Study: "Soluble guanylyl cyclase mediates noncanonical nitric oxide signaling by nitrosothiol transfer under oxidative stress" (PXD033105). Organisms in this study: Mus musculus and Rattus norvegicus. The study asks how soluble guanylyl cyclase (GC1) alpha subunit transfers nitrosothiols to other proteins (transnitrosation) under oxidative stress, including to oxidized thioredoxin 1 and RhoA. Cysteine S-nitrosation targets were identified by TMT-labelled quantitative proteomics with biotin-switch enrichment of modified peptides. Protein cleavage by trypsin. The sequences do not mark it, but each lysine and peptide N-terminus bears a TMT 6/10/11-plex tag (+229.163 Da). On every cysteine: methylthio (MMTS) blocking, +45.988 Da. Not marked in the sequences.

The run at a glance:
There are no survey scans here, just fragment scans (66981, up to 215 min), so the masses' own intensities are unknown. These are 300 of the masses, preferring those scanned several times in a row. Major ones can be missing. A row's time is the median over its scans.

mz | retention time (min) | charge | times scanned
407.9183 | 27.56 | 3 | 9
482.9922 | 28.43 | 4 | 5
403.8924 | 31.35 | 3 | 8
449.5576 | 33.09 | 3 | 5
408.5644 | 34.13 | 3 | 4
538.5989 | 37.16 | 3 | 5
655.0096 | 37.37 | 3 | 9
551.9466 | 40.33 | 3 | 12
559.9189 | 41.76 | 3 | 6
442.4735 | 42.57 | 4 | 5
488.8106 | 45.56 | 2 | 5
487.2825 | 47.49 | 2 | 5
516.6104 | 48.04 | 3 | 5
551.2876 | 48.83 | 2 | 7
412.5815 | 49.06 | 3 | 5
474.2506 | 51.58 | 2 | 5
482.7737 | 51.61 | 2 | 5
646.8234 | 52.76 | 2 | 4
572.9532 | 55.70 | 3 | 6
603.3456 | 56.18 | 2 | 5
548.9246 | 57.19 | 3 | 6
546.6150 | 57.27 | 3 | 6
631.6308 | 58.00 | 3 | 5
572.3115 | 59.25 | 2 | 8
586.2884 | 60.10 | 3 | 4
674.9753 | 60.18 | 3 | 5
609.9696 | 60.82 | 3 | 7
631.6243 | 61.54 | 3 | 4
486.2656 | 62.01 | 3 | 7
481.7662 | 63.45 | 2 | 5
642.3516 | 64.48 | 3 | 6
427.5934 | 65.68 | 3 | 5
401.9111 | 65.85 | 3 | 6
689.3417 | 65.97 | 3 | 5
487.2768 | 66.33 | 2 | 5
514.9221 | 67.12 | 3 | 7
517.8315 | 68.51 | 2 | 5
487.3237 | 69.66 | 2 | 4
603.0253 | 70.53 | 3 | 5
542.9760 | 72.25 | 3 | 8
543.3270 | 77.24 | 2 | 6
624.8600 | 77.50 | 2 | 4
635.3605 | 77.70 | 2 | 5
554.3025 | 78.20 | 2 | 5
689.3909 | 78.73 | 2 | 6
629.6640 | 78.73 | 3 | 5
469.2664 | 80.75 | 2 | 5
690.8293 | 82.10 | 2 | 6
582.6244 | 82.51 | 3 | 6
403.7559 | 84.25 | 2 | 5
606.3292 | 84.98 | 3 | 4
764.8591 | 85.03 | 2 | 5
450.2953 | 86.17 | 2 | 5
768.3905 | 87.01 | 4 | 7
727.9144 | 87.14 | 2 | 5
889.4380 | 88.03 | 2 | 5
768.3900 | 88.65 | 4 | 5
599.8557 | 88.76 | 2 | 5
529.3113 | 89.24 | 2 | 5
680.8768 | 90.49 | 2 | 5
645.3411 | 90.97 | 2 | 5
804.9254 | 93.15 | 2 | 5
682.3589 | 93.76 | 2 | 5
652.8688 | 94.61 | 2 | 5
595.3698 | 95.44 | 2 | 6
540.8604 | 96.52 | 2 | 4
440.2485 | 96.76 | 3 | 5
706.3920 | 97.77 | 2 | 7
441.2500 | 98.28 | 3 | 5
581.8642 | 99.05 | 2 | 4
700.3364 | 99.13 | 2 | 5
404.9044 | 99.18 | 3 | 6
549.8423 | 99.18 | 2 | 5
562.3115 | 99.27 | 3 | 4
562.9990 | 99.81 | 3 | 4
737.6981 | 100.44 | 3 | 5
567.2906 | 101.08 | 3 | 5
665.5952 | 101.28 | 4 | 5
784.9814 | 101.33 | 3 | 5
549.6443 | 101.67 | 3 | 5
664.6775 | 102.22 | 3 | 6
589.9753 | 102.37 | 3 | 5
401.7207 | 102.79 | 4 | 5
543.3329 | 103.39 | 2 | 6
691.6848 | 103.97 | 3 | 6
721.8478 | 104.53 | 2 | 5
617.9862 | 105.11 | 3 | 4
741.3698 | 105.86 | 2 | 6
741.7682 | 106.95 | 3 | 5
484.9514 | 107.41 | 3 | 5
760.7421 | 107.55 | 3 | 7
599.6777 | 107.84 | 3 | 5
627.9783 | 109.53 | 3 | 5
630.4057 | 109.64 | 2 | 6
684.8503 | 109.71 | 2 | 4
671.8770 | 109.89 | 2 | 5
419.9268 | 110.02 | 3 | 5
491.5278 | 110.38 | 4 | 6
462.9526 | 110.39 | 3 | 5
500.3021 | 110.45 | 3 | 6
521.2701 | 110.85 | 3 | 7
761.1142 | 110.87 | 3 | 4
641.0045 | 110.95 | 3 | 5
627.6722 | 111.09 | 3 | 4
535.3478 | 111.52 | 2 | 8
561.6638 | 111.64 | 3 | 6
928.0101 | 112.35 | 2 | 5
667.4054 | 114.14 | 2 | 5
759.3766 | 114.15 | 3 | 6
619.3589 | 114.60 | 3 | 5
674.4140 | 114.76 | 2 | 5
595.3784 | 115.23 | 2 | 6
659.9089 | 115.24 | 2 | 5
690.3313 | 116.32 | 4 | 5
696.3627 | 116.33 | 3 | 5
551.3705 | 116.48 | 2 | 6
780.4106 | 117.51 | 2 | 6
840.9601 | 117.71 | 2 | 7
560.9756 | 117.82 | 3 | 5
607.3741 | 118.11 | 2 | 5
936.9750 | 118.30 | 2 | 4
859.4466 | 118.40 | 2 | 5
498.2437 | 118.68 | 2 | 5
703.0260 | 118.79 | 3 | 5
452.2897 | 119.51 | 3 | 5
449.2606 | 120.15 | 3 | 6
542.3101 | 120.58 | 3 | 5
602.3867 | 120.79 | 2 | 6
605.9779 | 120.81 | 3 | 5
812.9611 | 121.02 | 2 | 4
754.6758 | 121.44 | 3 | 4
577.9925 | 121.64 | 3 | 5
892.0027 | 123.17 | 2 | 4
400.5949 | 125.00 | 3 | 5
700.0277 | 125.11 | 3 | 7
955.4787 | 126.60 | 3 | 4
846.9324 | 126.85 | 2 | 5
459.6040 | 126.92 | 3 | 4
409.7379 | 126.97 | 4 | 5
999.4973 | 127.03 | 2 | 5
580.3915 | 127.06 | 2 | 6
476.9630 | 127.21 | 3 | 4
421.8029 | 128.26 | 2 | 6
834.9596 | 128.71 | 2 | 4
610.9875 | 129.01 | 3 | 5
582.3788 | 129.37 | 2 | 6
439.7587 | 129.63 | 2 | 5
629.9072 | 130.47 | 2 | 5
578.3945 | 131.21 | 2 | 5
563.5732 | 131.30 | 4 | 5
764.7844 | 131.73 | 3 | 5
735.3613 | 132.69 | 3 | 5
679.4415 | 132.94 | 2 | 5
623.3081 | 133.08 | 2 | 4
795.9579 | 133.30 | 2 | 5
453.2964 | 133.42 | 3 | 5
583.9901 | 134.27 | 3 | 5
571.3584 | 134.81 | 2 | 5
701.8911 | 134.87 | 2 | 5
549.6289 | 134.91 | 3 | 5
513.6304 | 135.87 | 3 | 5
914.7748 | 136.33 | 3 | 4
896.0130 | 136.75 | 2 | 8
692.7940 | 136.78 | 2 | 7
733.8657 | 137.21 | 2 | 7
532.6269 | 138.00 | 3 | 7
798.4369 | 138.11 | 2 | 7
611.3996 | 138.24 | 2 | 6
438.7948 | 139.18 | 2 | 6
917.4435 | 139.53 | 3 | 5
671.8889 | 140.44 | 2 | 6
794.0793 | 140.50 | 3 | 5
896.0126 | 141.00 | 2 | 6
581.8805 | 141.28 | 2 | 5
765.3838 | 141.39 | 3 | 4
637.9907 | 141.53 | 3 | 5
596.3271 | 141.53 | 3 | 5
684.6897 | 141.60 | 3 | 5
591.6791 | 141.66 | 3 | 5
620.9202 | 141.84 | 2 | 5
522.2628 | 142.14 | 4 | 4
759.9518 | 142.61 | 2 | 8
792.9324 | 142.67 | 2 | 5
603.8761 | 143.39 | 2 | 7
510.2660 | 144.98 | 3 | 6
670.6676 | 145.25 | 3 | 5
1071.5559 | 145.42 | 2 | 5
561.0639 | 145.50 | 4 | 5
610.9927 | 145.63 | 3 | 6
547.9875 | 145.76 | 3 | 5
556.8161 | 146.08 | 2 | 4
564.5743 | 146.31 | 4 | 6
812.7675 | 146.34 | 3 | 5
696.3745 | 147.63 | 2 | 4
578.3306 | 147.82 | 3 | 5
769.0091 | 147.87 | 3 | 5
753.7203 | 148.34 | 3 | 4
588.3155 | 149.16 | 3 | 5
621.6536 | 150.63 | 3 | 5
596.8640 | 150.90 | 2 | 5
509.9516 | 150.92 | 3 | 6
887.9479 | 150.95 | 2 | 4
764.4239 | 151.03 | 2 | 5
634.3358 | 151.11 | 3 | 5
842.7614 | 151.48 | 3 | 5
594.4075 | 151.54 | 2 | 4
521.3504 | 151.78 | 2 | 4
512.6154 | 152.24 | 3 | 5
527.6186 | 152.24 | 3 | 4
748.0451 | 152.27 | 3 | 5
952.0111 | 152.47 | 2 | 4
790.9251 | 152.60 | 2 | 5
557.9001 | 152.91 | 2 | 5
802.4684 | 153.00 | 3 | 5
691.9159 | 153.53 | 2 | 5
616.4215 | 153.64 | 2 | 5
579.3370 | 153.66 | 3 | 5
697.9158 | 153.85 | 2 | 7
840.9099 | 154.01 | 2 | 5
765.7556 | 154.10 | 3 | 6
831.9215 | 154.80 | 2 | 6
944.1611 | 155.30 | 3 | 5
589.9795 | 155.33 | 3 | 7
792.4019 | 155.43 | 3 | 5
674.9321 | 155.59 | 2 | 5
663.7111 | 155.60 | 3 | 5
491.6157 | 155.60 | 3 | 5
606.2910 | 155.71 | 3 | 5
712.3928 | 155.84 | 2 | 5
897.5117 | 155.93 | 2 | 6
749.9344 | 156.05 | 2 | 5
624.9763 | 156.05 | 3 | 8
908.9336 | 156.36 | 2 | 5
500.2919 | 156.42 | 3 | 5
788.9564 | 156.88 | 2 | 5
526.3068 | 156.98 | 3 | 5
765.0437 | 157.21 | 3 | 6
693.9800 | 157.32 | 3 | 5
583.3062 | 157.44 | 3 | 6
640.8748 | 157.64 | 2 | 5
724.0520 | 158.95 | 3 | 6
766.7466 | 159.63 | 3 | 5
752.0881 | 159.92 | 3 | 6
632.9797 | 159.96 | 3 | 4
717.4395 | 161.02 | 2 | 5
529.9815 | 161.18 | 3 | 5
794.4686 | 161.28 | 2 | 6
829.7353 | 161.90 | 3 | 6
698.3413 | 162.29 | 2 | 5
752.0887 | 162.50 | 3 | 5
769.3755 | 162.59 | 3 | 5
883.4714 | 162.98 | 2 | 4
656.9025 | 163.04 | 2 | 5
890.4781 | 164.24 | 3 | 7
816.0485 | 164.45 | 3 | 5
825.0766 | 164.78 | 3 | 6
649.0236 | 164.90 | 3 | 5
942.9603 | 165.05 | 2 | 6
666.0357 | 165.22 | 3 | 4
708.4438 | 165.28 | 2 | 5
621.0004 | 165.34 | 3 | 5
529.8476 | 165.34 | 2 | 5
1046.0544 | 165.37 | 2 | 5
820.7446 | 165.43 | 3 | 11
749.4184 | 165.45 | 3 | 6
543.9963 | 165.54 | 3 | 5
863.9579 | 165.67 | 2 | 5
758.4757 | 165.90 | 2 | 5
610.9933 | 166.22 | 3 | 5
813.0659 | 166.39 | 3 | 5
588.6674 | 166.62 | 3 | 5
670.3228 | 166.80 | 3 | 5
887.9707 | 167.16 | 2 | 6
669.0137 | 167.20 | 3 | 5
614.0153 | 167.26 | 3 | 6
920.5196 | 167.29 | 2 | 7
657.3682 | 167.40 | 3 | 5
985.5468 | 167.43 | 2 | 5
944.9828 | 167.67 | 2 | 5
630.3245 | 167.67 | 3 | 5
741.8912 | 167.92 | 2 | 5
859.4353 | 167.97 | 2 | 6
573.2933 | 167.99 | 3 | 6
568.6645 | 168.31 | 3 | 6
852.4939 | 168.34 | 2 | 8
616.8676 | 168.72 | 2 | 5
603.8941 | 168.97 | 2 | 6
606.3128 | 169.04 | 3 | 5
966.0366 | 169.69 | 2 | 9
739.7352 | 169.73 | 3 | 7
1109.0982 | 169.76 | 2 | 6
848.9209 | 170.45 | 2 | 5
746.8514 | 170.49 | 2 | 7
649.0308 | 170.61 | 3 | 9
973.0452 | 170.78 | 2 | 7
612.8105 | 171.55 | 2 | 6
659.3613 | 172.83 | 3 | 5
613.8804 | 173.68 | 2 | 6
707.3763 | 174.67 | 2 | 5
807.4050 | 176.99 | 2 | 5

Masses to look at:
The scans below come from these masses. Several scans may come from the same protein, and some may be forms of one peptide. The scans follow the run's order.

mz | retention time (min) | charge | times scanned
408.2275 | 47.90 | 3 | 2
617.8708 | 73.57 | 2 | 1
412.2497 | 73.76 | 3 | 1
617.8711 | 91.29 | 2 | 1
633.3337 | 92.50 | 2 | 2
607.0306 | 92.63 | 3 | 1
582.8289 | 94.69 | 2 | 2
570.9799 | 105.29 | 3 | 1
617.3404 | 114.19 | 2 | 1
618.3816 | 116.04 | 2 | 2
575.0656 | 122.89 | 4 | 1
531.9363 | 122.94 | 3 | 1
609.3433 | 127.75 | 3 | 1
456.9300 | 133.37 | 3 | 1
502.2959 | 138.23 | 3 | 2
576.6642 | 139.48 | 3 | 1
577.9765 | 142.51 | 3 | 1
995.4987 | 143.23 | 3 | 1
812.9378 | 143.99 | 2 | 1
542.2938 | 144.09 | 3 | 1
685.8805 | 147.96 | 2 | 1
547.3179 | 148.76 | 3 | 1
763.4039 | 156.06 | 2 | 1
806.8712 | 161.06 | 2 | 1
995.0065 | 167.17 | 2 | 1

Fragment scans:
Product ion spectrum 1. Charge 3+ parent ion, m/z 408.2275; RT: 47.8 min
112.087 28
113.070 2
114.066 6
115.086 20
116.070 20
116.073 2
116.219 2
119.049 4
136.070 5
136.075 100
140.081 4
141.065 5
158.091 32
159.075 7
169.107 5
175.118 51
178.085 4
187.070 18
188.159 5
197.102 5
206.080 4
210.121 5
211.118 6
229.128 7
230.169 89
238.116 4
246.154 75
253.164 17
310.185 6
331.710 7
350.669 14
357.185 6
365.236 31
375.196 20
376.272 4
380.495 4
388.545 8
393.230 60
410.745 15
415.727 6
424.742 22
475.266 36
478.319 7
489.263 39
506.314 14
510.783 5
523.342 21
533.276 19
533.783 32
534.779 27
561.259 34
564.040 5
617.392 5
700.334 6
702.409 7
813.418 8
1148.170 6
Call: YLRGEEAR
Posterior probability: 99%
Next best: none
Fragment assignments: {"175.12": "y1", "246.15": "y2", "375.20": "y3", "561.26": "y5", "415.73": "y7++", "393.23": "b1", "506.31": "b2", "331.71": "b3++", "424.74": "b5++", "489.26": "b6++", "158.09": "y1-NH3", "229.13": "y2-NH3", "357.19": "y3-H2O", "700.33": "y6-NH3", "350.67": "y6-NH3++", "813.42": "y7-NH3", "702.41": "b4-NH3", "365.24": "a1", "478.32": "a2", "159.08": "internal-GE-CO", "187.07": "internal-GE", "112.09": "imm. R-NH3", "136.08": "imm. Y", "230.17": "tag ion"}

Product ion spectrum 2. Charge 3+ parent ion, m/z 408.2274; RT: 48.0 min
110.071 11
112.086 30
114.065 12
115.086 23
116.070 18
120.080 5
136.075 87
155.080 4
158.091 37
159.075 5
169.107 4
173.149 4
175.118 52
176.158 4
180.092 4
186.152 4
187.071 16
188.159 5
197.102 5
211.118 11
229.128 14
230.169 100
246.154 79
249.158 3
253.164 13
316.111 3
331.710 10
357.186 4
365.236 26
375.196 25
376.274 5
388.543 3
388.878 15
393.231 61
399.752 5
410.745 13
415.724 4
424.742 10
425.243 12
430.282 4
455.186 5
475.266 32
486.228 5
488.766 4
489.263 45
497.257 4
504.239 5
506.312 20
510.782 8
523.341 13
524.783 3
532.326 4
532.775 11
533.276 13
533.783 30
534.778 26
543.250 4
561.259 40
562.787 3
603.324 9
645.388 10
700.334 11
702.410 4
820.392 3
The same precursor as scan 1 and at about the same time. Recurring here: that scan's b3++, b5++, b6++, y1, y2, y3, y5 and y7++.
Call: YLRGEEAR
Posterior probability: 99%
Next best: none
Fragment assignments: {"175.12": "y1", "246.15": "y2", "375.20": "y3", "504.24": "y4", "561.26": "y5", "415.72": "y7++", "393.23": "b1", "506.31": "b2", "331.71": "b3++", "424.74": "b5++", "489.26": "b6++", "524.78": "b7++", "158.09": "y1-NH3", "229.13": "y2-NH3", "357.19": "y3-H2O", "486.23": "y4-H2O", "543.25": "y5-H2O", "700.33": "y6-NH3", "645.39": "b3-NH3", "702.41": "b4-NH3", "365.24": "a1", "159.08": "internal-GE-CO", "187.07": "internal-GE", "316.11": "internal-GEE", "112.09": "imm. R-NH3", "136.08": "imm. Y", "230.17": "tag ion"}

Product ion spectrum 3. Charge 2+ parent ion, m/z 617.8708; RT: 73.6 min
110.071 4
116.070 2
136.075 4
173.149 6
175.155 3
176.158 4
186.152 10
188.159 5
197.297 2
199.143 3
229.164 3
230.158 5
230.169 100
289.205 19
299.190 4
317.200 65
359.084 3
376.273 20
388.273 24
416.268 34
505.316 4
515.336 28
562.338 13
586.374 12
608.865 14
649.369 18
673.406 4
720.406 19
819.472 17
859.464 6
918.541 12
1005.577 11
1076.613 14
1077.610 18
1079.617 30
Call: SVVASGEK
Posterior probability: 99%
Next best: none
Fragment assignments: {"376.27": "y1", "505.32": "y2", "562.34": "y3", "649.37": "y4", "720.41": "y5", "819.47": "y6", "918.54": "y7", "317.20": "b1", "416.27": "b2", "515.34": "b3", "586.37": "b4", "673.41": "b5", "859.46": "b7", "289.21": "a1", "388.27": "a2", "608.87": "p-H2O++", "199.14": "internal-VV", "230.17": "tag ion"}

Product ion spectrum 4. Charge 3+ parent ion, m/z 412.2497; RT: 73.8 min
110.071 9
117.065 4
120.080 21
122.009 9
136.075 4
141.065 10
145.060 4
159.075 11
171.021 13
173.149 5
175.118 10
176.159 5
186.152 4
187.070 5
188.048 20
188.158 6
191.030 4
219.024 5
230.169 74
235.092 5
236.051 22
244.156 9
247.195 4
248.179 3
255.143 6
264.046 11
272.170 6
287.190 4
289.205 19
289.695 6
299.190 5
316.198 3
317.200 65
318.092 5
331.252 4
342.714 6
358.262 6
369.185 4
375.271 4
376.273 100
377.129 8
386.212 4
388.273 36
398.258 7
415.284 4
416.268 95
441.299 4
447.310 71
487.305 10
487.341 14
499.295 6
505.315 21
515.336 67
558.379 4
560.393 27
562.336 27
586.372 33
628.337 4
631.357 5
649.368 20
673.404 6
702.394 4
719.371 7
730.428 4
The same neutral mass as scan 3, in a different charge state and at about the same time. The peaks in common include that scan's b2, b3, b4, b5, y1, y2, y3 and y4.
Call: SVVASGEK
Posterior probability: 99%
Next best: none
Fragment assignments: {"376.27": "y1", "505.32": "y2", "562.34": "y3", "649.37": "y4", "317.20": "b1", "416.27": "b2", "515.34": "b3", "586.37": "b4", "673.40": "b5", "730.43": "b6", "358.26": "y1-H2O", "487.31": "y2-H2O", "244.16": "y2-H2O++", "631.36": "y4-H2O", "702.39": "y5-H2O", "398.26": "b2-H2O", "289.21": "a1", "388.27": "a2", "487.34": "a3", "558.38": "a4", "117.07": "internal-SG-CO", "141.07": "internal-AS-H2O", "145.06": "internal-SG", "159.08": "internal-AS", "187.07": "internal-GE", "230.17": "tag ion"}

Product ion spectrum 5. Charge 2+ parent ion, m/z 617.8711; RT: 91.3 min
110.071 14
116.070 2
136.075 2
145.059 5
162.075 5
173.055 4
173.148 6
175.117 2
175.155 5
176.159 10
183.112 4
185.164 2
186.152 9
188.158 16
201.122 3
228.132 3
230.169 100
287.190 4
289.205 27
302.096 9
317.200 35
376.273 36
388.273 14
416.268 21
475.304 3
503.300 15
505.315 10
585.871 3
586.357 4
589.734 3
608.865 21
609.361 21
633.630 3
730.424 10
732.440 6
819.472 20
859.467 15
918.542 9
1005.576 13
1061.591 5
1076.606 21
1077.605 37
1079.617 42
The same neutral mass as scan 4, in a different charge state, but 18 min later. Recurring here: scan 4's b1, b2, b6, y1 and y2.
Call: SVVASGEK
Posterior probability: 85%
Next best: none
Fragment assignments: {"376.27": "y1", "505.32": "y2", "819.47": "y6", "918.54": "y7", "317.20": "b1", "416.27": "b2", "730.42": "b6", "859.47": "b7", "289.21": "a1", "388.27": "a2", "608.87": "p-H2O++", "609.36": "p-NH3++", "230.17": "tag ion"}

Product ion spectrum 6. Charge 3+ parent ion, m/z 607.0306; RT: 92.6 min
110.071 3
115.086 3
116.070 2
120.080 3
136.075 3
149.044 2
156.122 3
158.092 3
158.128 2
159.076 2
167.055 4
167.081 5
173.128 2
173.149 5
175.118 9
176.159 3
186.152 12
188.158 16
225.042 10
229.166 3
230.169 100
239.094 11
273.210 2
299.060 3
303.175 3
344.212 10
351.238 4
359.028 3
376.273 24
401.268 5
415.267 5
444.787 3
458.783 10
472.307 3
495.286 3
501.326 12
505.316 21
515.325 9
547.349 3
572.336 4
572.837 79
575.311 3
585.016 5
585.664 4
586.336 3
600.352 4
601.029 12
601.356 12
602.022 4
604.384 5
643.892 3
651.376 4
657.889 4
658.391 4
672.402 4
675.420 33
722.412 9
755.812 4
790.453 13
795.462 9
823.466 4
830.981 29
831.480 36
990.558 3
Call: NKQSLDAVEK
Posterior probability: 99%
Next best: none
Fragment assignments: {"376.27": "y1", "505.32": "y2", "604.38": "y3", "675.42": "y4", "790.45": "y5", "990.56": "y7", "344.21": "b1", "351.24": "b2++", "415.27": "b3++", "458.78": "b4++", "515.33": "b5++", "572.84": "b6++", "657.89": "b8++", "722.41": "b9++", "658.39": "y4-NH3", "601.03": "p-H2O+++", "601.36": "p-NH3+++", "230.17": "tag ion"}

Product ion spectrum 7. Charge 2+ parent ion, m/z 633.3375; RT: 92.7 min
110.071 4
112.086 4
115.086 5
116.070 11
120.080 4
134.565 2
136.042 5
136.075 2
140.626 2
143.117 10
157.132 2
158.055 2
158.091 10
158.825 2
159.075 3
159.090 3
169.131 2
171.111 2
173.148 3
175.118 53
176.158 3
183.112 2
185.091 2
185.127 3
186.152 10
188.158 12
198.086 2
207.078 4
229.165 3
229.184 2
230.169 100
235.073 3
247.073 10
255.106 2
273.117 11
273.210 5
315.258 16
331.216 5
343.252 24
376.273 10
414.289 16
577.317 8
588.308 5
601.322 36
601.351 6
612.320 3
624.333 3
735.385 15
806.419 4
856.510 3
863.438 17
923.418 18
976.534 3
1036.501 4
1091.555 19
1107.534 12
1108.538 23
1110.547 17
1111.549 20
Call: LAM(diox)TGAGIDR
Posterior probability: 90%
Next best: none
Fragment assignments: {"175.12": "y1", "588.31": "y6", "923.42": "y9", "343.25": "b1", "414.29": "b2", "577.32": "b3", "735.39": "b5", "806.42": "b6", "863.44": "b7", "976.53": "b8", "1091.56": "b9", "158.09": "y1-NH3", "273.12": "y2-NH3", "315.26": "a1", "624.33": "p-H2O++", "112.09": "imm. R-NH3", "230.17": "tag ion"}

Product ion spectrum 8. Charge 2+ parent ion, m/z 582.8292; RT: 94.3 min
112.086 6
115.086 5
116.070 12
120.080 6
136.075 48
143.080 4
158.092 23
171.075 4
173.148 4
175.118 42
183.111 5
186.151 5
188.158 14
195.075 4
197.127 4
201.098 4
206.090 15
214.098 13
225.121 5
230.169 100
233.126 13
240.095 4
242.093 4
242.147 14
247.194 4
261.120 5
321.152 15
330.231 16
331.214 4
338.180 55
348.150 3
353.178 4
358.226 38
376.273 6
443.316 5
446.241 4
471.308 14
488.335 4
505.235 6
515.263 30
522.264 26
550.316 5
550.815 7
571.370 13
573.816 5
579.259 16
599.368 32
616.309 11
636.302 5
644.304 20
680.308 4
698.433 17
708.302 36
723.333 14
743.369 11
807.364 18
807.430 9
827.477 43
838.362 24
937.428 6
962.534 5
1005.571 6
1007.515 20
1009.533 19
Call: QLQVEYR
Posterior probability: 98%
Next best: none
Fragment assignments: {"175.12": "y1", "338.18": "y2", "807.43": "y6", "358.23": "b1", "471.31": "b2", "599.37": "b3", "698.43": "b4", "827.48": "b5", "158.09": "y1-NH3", "321.15": "y2-NH3", "330.23": "a1", "443.32": "a2", "571.37": "a3", "112.09": "imm. R-NH3", "136.08": "imm. Y", "230.17": "tag ion"}
Further peaks fit a co-eluting peptide: M(ox)SDEVVDSNPYSR (3+), giving y4 522.26, b3 579.26, y5 636.30, b4 708.30, y6 723.33, b5 807.36, y7 838.36, y8 937.43

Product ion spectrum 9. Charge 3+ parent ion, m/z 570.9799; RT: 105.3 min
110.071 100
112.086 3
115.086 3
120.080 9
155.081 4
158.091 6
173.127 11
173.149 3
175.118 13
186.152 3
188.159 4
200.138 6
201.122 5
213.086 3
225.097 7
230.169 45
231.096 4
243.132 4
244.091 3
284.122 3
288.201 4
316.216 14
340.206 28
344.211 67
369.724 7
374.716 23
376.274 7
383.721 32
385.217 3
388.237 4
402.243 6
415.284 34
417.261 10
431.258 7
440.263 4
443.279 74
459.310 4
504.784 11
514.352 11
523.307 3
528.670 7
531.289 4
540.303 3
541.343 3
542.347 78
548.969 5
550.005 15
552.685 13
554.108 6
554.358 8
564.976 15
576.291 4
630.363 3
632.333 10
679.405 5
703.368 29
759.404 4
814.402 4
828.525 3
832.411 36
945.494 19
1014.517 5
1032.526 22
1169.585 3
Call: NVVHSLEATENIR
Posterior probability: 99%
Next best: none
Fragment assignments: {"175.12": "y1", "288.20": "y2", "402.24": "y3", "531.29": "y4", "632.33": "y5", "703.37": "y6", "832.41": "y7", "945.49": "y8", "1032.53": "y9", "1169.59": "y10", "344.21": "b1", "443.28": "b2", "542.35": "b3", "679.41": "b4", "340.21": "b4++", "383.72": "b5++", "440.26": "b6++", "504.78": "b7++", "540.30": "b8++", "158.09": "y1-NH3", "385.22": "y3-NH3", "814.40": "y7-H2O", "1014.52": "y9-H2O", "576.29": "y10-H2O++", "374.72": "b5-H2O++", "431.26": "b6-H2O++", "316.22": "a1", "415.28": "a2", "514.35": "a3", "564.98": "p-H2O+++", "173.13": "internal-SL-CO", "201.12": "internal-SL", "213.09": "internal-TE-H2O", "225.10": "internal-HS", "231.10": "internal-TE", "243.13": "internal-LE", "244.09": "internal-EN", "110.07": "imm. H", "112.09": "imm. R-NH3", "230.17": "tag ion"}

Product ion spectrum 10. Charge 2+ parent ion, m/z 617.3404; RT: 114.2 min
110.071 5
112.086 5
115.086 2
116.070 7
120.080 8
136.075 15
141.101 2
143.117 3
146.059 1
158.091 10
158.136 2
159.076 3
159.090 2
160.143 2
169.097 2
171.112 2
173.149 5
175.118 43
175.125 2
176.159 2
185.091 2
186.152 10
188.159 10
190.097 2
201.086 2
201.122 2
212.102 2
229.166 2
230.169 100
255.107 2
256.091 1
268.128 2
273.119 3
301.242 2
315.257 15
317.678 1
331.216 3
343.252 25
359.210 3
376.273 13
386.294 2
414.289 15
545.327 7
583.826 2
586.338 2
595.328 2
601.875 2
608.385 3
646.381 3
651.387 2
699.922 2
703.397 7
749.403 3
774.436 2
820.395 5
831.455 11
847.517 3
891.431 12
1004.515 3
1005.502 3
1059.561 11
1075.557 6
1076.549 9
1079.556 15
Relative to scan 7, the neutral mass is about 31.99 Da lighter. Shared peaks include that scan's b1, b2 and y1. Moved by the same mass: scan 7's b3 to 545.33, b5 to 703.40, b6 to 774.44, b7 to 831.46, b9 to 1059.56.
Call: LAMTGAGIDR
Posterior probability: 99%
Next best: none
Fragment assignments: {"175.12": "y1", "820.40": "y8", "891.43": "y9", "343.25": "b1", "414.29": "b2", "545.33": "b3", "646.38": "b4", "703.40": "b5", "774.44": "b6", "831.46": "b7", "1059.56": "b9", "158.09": "y1-NH3", "273.12": "y2-NH3", "315.26": "a1", "386.29": "a2", "112.09": "imm. R-NH3", "230.17": "tag ion"}

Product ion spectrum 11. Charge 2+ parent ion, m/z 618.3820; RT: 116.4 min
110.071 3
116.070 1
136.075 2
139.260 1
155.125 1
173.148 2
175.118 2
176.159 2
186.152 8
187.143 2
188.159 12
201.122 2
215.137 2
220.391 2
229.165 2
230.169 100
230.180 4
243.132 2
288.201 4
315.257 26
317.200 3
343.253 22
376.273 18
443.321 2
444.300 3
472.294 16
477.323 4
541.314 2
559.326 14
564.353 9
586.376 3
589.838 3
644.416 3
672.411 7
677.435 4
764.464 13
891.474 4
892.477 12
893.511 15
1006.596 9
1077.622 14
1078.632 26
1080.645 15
Call: LESLSTK
Posterior probability: 99%
Next best: none
Fragment assignments: {"376.27": "y1", "477.32": "y2", "564.35": "y3", "677.44": "y4", "764.46": "y5", "893.51": "y6", "343.25": "b1", "472.29": "b2", "559.33": "b3", "672.41": "b4", "541.31": "b3-H2O", "315.26": "a1", "444.30": "a2", "644.42": "a4", "230.17": "tag ion"}

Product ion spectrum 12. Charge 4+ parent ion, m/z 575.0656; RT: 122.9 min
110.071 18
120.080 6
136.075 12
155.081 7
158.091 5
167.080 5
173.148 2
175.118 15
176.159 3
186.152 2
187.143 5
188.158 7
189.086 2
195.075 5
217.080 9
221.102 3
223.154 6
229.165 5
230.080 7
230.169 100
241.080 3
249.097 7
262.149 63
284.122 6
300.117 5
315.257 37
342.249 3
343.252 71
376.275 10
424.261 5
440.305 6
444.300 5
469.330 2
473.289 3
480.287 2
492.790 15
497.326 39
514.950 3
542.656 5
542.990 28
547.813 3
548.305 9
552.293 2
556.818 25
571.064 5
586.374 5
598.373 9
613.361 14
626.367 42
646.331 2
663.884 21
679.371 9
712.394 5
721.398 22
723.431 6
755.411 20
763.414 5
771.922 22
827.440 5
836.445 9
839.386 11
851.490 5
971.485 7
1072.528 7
Call: IPGEETDTIQHIKDSR
Posterior probability: 99%
Next best: none
Fragment assignments: {"175.12": "y1", "262.15": "y2", "424.26": "y5++", "492.79": "y6++", "556.82": "y7++", "613.36": "y8++", "663.88": "y9++", "721.40": "y10++", "771.92": "y11++", "514.95": "y11+++", "836.45": "y12++", "343.25": "b1", "440.31": "b2", "497.33": "b3", "626.37": "b4", "755.41": "b5", "971.49": "b7", "1072.53": "b8", "679.37": "b14+++", "158.09": "y1-NH3", "547.81": "y7-H2O++", "548.31": "y7-NH3++", "712.39": "y10-H2O++", "763.41": "y11-NH3++", "827.44": "y12-H2O++", "315.26": "a1", "469.33": "a3", "598.37": "a4", "155.08": "internal-PG", "189.09": "internal-TD-CO", "217.08": "internal-TD", "284.12": "internal-PGE", "473.29": "internal-KD", "586.37": "internal-IKD", "723.43": "internal-HIKD", "110.07": "imm. H", "230.17": "tag ion"}

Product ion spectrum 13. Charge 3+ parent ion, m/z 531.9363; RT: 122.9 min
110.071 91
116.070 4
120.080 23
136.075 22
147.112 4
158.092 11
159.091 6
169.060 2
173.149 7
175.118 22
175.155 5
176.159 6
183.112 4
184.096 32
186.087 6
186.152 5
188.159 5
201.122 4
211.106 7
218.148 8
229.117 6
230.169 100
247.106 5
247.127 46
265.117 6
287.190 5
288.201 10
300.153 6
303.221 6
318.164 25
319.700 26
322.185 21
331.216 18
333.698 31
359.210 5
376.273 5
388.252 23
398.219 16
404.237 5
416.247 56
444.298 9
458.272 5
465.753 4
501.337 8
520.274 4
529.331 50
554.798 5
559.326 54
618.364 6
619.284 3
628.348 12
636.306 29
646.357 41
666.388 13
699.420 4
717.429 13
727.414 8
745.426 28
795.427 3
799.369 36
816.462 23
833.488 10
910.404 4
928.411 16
Call: WIHEYGQEFR
Posterior probability: 99%
Next best: none
Fragment assignments: {"175.12": "y1", "322.19": "y2", "636.31": "y5", "799.37": "y6", "928.41": "y7", "416.25": "b1", "529.33": "b2", "666.39": "b3", "333.70": "b3++", "795.43": "b4", "398.22": "b4++", "158.09": "y1-NH3", "619.28": "y5-NH3", "910.40": "y7-H2O", "388.25": "a1", "501.34": "a2", "186.09": "internal-GQ", "110.07": "imm. H", "120.08": "imm. F", "136.08": "imm. Y", "159.09": "imm. W", "230.17": "tag ion"}

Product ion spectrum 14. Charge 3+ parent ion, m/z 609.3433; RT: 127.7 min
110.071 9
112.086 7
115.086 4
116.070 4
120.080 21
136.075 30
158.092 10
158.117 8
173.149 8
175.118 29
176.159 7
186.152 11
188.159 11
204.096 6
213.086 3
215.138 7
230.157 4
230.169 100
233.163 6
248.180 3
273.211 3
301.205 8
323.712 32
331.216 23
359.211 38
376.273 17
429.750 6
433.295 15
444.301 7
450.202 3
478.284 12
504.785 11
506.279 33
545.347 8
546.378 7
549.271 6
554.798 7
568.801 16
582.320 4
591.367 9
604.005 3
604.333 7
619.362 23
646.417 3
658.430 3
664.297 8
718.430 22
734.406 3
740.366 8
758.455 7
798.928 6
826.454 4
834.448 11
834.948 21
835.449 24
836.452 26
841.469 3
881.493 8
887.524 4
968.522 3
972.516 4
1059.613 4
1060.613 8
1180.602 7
Call: EFLVYSPDNKR
Posterior probability: 99%
Next best: none
Fragment assignments: {"175.12": "y1", "646.42": "y3", "323.71": "y3++", "429.75": "y5++", "554.80": "y7++", "604.33": "y8++", "734.41": "y10++", "359.21": "b1", "506.28": "b2", "619.36": "b3", "718.43": "b4", "881.49": "b5", "968.52": "b6", "1180.60": "b8", "826.45": "b10++", "158.09": "y1-NH3", "841.47": "y5-NH3", "331.22": "a1", "478.28": "a2", "591.37": "a3", "213.09": "internal-PD", "112.09": "imm. R-NH3", "120.08": "imm. F", "136.08": "imm. Y", "230.17": "tag ion"}

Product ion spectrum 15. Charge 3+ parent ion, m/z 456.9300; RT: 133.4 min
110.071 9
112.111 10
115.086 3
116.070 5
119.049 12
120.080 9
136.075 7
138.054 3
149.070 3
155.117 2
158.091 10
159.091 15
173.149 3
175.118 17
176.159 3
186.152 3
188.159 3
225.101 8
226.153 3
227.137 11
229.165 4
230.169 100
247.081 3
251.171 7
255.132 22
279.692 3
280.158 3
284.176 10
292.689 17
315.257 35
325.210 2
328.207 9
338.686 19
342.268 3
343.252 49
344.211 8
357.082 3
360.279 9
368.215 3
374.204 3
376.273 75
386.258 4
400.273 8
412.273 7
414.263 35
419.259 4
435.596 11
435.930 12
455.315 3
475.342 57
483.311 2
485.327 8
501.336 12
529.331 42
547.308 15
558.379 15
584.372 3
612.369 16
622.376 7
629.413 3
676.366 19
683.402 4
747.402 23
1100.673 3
Call: IWM(ox)AM(ox)VK
Posterior probability: 99%
Next best: none
Fragment assignments: {"376.27": "y1", "475.34": "y2", "622.38": "y3", "343.25": "b1", "529.33": "b2", "676.37": "b3", "747.40": "b4", "558.38": "y3-CH4SO", "629.41": "y4-CH4SO", "612.37": "b3-CH4SO", "683.40": "b4-CH4SO", "315.26": "a1", "501.34": "a2", "435.60": "p-CH4SO+++", "159.09": "imm. W", "230.17": "tag ion", "435.93": "p-CH4SO+++ isotope"}

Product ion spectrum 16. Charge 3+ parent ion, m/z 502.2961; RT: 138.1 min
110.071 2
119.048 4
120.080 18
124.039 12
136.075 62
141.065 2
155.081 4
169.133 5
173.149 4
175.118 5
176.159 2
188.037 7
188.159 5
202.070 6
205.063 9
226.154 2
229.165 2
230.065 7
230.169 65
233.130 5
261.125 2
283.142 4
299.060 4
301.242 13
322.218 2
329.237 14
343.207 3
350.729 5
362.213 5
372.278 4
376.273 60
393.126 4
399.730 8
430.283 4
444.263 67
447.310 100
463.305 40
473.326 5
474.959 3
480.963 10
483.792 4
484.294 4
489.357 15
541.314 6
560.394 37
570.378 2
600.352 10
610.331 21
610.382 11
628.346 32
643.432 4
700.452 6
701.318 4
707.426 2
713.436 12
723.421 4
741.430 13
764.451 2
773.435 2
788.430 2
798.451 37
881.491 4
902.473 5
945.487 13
Call: VDPSLGM(ox)IAK
Posterior probability: 99%
Next best: none
Fragment assignments: {"376.27": "y1", "447.31": "y2", "560.39": "y3", "707.43": "y4", "764.45": "y5", "329.24": "b1", "444.26": "b2", "541.31": "b3", "628.35": "b4", "741.43": "b5", "798.45": "b6", "945.49": "b7", "430.28": "y2-NH3", "643.43": "y4-CH4SO", "700.45": "y5-CH4SO", "610.33": "b4-H2O", "723.42": "b5-H2O", "881.49": "b7-CH4SO", "301.24": "a1", "600.35": "a4", "713.44": "a5", "480.96": "p-CH4SO+++", "205.06": "internal-GM(ox)", "233.13": "internal-M(ox)I-CO", "261.13": "internal-M(ox)I", "230.17": "tag ion"}

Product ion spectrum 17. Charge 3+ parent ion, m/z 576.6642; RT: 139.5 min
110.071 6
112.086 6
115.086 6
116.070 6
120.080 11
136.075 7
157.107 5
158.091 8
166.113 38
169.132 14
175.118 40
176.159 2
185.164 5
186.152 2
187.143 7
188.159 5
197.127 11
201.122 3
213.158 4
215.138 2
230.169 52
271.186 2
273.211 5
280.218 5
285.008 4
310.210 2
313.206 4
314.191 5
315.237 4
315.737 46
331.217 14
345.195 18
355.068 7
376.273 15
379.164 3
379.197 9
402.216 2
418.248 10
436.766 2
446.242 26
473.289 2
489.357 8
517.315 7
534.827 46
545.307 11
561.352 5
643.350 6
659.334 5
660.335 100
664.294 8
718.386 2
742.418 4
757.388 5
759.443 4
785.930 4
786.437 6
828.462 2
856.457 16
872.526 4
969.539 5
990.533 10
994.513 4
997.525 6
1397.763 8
Call: DTVDPVLVTLDRR
Posterior probability: 99%
Next best: none
Fragment assignments: {"175.12": "y1", "331.22": "y2", "166.11": "y2++", "759.44": "y6", "872.53": "y7", "436.77": "y7++", "534.83": "y9++", "345.20": "b1", "446.24": "b2", "545.31": "b3", "660.34": "b4", "757.39": "b5", "856.46": "b6", "969.54": "b7", "1397.76": "b11", "157.11": "y1-H2O", "158.09": "y1-NH3", "313.21": "y2-H2O", "314.19": "y2-NH3", "643.35": "y5-NH3", "742.42": "y6-NH3", "418.25": "a2", "517.32": "a3", "828.46": "a6", "169.13": "internal-PV-CO", "185.16": "internal-VL-CO", "187.14": "internal-TL-CO", "197.13": "internal-PV", "201.12": "internal-TV", "213.16": "internal-VL", "215.14": "internal-TL", "310.21": "internal-PVL", "112.09": "imm. R-NH3", "230.17": "tag ion"}

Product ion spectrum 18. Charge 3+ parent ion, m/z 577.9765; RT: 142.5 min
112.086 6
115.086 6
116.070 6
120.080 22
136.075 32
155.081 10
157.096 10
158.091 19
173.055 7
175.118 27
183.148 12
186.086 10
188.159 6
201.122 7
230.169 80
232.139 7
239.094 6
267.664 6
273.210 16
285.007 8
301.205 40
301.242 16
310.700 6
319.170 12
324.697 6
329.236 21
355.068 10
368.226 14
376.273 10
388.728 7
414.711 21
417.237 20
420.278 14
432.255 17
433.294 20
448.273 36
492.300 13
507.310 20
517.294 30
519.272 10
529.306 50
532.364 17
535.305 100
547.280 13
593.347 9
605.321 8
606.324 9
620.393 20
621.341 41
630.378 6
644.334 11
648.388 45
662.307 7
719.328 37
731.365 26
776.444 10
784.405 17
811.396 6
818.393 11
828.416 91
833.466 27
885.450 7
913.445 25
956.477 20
Call: AFSIQGAPSDSGPLR
Posterior probability: 99%
Next best: none
Fragment assignments: {"175.12": "y1", "529.31": "y5", "644.33": "y6", "731.37": "y7", "828.42": "y8", "414.71": "y8++", "956.48": "y10", "301.21": "b1", "448.27": "b2", "535.31": "b3", "648.39": "b4", "776.44": "b5", "833.47": "b6", "158.09": "y1-NH3", "368.23": "y3-NH3", "811.40": "y8-NH3", "517.29": "b3-H2O", "630.38": "b4-H2O", "273.21": "a1", "420.28": "a2", "507.31": "a3", "620.39": "a4", "155.08": "internal-GP", "186.09": "internal-QG", "201.12": "internal-SI", "112.09": "imm. R-NH3", "120.08": "imm. F", "230.17": "tag ion"}

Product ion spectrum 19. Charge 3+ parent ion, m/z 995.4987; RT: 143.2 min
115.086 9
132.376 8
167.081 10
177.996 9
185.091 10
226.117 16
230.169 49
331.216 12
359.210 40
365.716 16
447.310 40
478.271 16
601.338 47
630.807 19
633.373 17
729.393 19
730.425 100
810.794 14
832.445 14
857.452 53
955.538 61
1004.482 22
Call: ELEQQM(ox)QQILDDPSEPQPGEAK
Posterior probability: 90%
Next best: none
Fragment assignments: {"447.31": "y2", "633.37": "y4", "730.43": "y5", "365.72": "y5++", "955.54": "y7", "478.27": "y7++", "359.21": "b1", "601.34": "b3", "729.39": "b4", "857.45": "b5", "1004.48": "b6", "331.22": "a1", "167.08": "internal-PS-H2O", "185.09": "internal-PS", "226.12": "internal-PQ", "230.17": "tag ion"}

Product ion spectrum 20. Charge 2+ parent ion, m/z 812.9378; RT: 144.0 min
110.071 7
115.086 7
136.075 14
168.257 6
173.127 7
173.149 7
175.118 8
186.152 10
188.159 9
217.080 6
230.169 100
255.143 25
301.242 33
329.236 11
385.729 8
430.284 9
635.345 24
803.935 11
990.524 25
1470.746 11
Call: VTGSSITDLYSPR
Posterior probability: 90%
Next best: none
Fragment assignments: {"175.12": "y1", "635.35": "y5", "329.24": "b1", "430.28": "b2", "990.52": "b8", "255.14": "y2-NH3", "301.24": "a1", "803.94": "p-H2O++", "217.08": "internal-TD", "136.08": "imm. Y", "230.17": "tag ion"}

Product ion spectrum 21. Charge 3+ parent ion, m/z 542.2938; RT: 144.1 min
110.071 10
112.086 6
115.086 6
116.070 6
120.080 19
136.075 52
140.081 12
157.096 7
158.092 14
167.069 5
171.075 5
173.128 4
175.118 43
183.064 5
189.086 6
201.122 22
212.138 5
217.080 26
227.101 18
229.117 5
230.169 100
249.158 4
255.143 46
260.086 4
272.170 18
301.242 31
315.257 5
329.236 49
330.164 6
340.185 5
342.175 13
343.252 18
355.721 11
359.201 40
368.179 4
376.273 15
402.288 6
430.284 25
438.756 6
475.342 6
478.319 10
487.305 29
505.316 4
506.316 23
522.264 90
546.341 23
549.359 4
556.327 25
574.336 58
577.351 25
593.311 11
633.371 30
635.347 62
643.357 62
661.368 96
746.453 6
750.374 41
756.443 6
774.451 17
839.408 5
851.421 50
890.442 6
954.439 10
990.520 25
The same neutral mass as scan 20, at another charge and at about the same time. Shared peaks include that scan's b1, b2, b8, y1 and y5.
Call: VTGSSITDLYSPR
Posterior probability: 99%
Next best: none
Fragment assignments: {"175.12": "y1", "272.17": "y2", "359.20": "y3", "522.26": "y4", "635.35": "y5", "750.37": "y6", "851.42": "y7", "329.24": "b1", "430.28": "b2", "487.31": "b3", "574.34": "b4", "661.37": "b5", "774.45": "b6", "990.52": "b8", "158.09": "y1-NH3", "255.14": "y2-NH3", "342.18": "y3-NH3", "556.33": "b4-H2O", "643.36": "b5-H2O", "756.44": "b6-H2O", "301.24": "a1", "402.29": "a2", "546.34": "a4", "633.37": "a5", "746.45": "a6", "173.13": "internal-SI-CO", "189.09": "internal-TD-CO", "201.12": "internal-SI", "217.08": "internal-TD", "229.12": "internal-DL", "330.16": "internal-ITD", "112.09": "imm. R-NH3", "136.08": "imm. Y", "230.17": "tag ion"}

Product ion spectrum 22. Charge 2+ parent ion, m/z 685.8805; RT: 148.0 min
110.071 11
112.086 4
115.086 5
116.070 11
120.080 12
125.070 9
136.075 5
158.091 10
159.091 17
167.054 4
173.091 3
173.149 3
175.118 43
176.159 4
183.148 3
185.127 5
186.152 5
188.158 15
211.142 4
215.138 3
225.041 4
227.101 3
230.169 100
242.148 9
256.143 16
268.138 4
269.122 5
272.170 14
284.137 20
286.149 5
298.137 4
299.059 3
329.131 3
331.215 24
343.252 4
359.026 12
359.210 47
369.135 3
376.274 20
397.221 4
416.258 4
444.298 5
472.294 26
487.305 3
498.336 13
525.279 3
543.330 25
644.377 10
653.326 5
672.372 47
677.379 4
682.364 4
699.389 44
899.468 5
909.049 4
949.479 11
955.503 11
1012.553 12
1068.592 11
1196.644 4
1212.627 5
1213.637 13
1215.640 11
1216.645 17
Call: ELAEPWLQR
Posterior probability: 99%
Next best: none
Fragment assignments: {"175.12": "y1", "416.26": "y3", "699.39": "y5", "899.47": "y7", "1012.55": "y8", "359.21": "b1", "472.29": "b2", "543.33": "b3", "672.37": "b4", "955.50": "b6", "1068.59": "b7", "1196.64": "b8", "158.09": "y1-NH3", "286.15": "y2-NH3", "682.36": "y5-NH3", "331.22": "a1", "444.30": "a2", "644.38": "a4", "185.13": "internal-LA", "227.10": "internal-EP", "242.15": "internal-LQ", "256.14": "internal-PW-CO", "284.14": "internal-PW", "298.14": "internal-AEP", "397.22": "internal-PWL", "525.28": "internal-PWLQ", "112.09": "imm. R-NH3", "159.09": "imm. W", "230.17": "tag ion"}

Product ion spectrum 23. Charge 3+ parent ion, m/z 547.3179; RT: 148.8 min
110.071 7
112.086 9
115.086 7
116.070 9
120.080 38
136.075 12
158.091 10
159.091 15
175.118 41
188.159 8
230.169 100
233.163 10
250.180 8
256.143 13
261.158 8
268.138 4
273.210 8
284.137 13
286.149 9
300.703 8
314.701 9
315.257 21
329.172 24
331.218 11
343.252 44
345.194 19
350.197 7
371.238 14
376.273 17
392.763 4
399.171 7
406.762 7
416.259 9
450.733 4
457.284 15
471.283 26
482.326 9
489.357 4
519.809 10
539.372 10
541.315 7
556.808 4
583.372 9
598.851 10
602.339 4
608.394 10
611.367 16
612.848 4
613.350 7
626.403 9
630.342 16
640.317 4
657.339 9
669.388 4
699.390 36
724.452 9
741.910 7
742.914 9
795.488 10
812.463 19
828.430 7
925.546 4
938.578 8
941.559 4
Against scan 22, this peptide measures about 269.19 Da heavier. Recurring here: scan 22's y1, y3 and y5. Moved by the same mass: that scan's b4 to 941.56 (b6 here).
Call: IRELAEPWLQR
Posterior probability: 99%
Next best: none
Fragment assignments: {"175.12": "y1", "416.26": "y3", "602.34": "y4", "699.39": "y5", "350.20": "y5++", "828.43": "y6", "343.25": "b1", "250.18": "b2++", "314.70": "b3++", "371.24": "b4++", "406.76": "b5++", "941.56": "b6", "471.28": "b6++", "519.81": "b7++", "612.85": "b8++", "669.39": "b9++", "158.09": "y1-NH3", "286.15": "y2-NH3", "482.33": "b2-NH3", "611.37": "b3-NH3", "724.45": "b4-NH3", "795.49": "b5-NH3", "315.26": "a1", "541.32": "p-H2O+++", "256.14": "internal-PW-CO", "284.14": "internal-PW", "112.09": "imm. R-NH3", "159.09": "imm. W", "230.17": "tag ion"}

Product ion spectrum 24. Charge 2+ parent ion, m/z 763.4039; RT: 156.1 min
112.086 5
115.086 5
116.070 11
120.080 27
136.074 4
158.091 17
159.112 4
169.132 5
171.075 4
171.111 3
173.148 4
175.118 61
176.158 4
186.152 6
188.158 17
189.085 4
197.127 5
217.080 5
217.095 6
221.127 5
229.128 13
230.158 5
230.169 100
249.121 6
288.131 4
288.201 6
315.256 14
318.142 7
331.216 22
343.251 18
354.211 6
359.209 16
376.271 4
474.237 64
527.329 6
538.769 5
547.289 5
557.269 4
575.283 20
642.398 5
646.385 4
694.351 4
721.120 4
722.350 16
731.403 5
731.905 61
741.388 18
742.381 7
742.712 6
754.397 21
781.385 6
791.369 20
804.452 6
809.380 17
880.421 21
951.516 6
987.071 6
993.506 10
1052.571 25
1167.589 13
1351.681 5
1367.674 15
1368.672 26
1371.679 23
Call: EDTFSALTSVAR
Posterior probability: 99%
Next best: none
Fragment assignments: {"175.12": "y1", "646.39": "y6", "804.45": "y8", "951.52": "y9", "1052.57": "y10", "1167.59": "y11", "359.21": "b1", "474.24": "b2", "575.28": "b3", "722.35": "b4", "809.38": "b5", "880.42": "b6", "993.51": "b7", "1351.68": "b11", "158.09": "y1-NH3", "229.13": "y2-NH3", "557.27": "b3-H2O", "791.37": "b5-H2O", "331.22": "a1", "547.29": "a3", "694.35": "a4", "781.39": "a5", "754.40": "p-H2O++", "171.08": "internal-TS-H2O", "171.11": "internal-VA", "189.09": "internal-TS", "217.08": "internal-DT", "221.13": "internal-TF-CO", "249.12": "internal-TF", "112.09": "imm. R-NH3", "120.08": "imm. F", "230.17": "tag ion"}

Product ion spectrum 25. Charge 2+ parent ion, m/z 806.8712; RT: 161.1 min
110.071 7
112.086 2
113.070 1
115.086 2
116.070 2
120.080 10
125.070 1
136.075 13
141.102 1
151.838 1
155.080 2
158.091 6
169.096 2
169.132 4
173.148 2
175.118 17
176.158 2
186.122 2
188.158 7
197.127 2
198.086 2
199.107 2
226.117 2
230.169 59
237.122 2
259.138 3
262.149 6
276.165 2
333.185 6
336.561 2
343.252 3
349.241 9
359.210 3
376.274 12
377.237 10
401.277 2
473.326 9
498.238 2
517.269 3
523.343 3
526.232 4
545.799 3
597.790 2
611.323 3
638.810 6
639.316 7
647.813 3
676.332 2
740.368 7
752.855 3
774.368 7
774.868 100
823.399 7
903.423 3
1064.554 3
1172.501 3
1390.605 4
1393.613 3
Call: FCLTYEASM(ox)TR
Posterior probability: 99%
Next best: none
Fragment assignments: {"175.12": "y1", "276.17": "y2", "377.24": "b1", "526.23": "b2", "639.32": "b3", "740.37": "b4", "903.42": "b5", "158.09": "y1-NH3", "259.14": "y2-NH3", "517.27": "y5-CH4SO", "1172.50": "y10-CH4SO", "349.24": "a1", "498.24": "a2", "611.32": "a3", "774.87": "p-CH4SO++", "112.09": "imm. R-NH3", "120.08": "imm. F", "136.08": "imm. Y", "230.17": "tag ion"}

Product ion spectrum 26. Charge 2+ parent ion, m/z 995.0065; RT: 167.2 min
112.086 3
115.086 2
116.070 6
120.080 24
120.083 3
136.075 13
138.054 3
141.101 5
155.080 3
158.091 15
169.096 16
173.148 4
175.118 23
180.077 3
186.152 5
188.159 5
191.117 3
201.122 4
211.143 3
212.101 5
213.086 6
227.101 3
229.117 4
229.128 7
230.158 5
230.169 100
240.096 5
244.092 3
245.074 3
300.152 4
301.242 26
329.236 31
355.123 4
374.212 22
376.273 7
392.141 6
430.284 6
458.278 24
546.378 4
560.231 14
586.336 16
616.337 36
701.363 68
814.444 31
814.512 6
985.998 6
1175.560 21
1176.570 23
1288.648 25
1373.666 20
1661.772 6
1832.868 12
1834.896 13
Call: VEQDLPAFEDLEGAAR
Posterior probability: 99%
Next best: none
Fragment assignments: {"175.12": "y1", "374.21": "y4", "616.34": "y6", "1175.56": "y11", "1288.65": "y12", "329.24": "b1", "458.28": "b2", "586.34": "b3", "701.36": "b4", "814.44": "b5", "1373.67": "b10", "158.09": "y1-NH3", "229.13": "y2-NH3", "301.24": "a1", "430.28": "a2", "986.00": "p-H2O++", "141.10": "internal-PA-CO", "169.10": "internal-PA", "201.12": "internal-DL-CO", "211.14": "internal-LP", "229.12": "internal-DL", "244.09": "internal-QD", "245.07": "internal-ED", "300.15": "internal-LEG", "392.14": "internal-FED", "560.23": "internal-PAFED", "112.09": "imm. R-NH3", "120.08": "imm. F", "230.17": "tag ion", "1176.57": "y11 isotope"}

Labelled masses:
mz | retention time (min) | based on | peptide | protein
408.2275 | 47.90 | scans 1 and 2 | YLRGEEAR | P4ha3
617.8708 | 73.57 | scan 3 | SVVASGEK | P4ha3
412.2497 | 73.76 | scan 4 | SVVASGEK | P4ha3
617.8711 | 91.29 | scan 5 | SVVASGEK | P4ha3
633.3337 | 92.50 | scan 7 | LAM(diox)TGAGIDR | Cpt1a (or a close relative)
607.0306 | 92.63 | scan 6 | NKQSLDAVEK | Cpt1a
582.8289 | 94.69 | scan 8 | QLQVEYR | P4ha3
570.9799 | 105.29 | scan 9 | NVVHSLEATENIR | P4ha3
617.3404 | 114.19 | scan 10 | LAMTGAGIDR | Cpt1a (or a close relative)
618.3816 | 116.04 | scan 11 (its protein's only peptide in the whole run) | LESLSTK | Plin2 (rests on one peptide)
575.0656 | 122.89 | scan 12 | IPGEETDTIQHIKDSR | Cpt1a
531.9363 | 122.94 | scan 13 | WIHEYGQEFR | P4ha3
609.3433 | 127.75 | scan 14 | EFLVYSPDNKR | P4ha3
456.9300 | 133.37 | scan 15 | IWM(ox)AM(ox)VK | Cpt1a
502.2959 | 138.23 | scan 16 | VDPSLGM(ox)IAK | Cpt1a
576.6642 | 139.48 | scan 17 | DTVDPVLVTLDRR | P4ha3
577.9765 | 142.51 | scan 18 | AFSIQGAPSDSGPLR | Amph
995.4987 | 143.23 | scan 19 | ELEQQM(ox)QQILDDPSEPQPGEAK | Cpt1a
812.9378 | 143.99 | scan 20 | VTGSSITDLYSPR | P4ha3
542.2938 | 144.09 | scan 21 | VTGSSITDLYSPR | P4ha3
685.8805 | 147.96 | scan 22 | ELAEPWLQR | P4ha3
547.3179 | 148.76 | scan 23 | IRELAEPWLQR | P4ha3
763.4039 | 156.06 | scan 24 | EDTFSALTSVAR | P4ha3
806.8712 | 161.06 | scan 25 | FCLTYEASM(ox)TR | Cpt1a (or a close relative)
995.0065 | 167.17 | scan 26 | VEQDLPAFEDLEGAAR | P4ha3

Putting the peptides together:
- Scans 1, 2, 3, 4, 5, 8, 9, 13, 14, 17, 20, 21, 22, 23, 24 and 26: 12 peptides of Prolyl 4-hydroxylase subunit alpha-3 (P4ha3, Q6W3E9, Rattus norvegicus). These scans cover residues 28-39, 54-61, 102-114, 123-138, 162-174, 252-262, 363-388, 397-409 and 526-535 of its 544 residues.
- Scans 6, 7, 10, 12, 15, 16, 19 and 25: 7 peptides of Carnitine O-palmitoyltransferase 1, liver isoform (Cpt1a, P32198, Rattus norvegicus). These scans cover residues 77-86, 149-155, 317-332, 358-379, 404-413, 585-595 and 646-655 of its 773 residues. 2 of the peptides could also come from a close relative.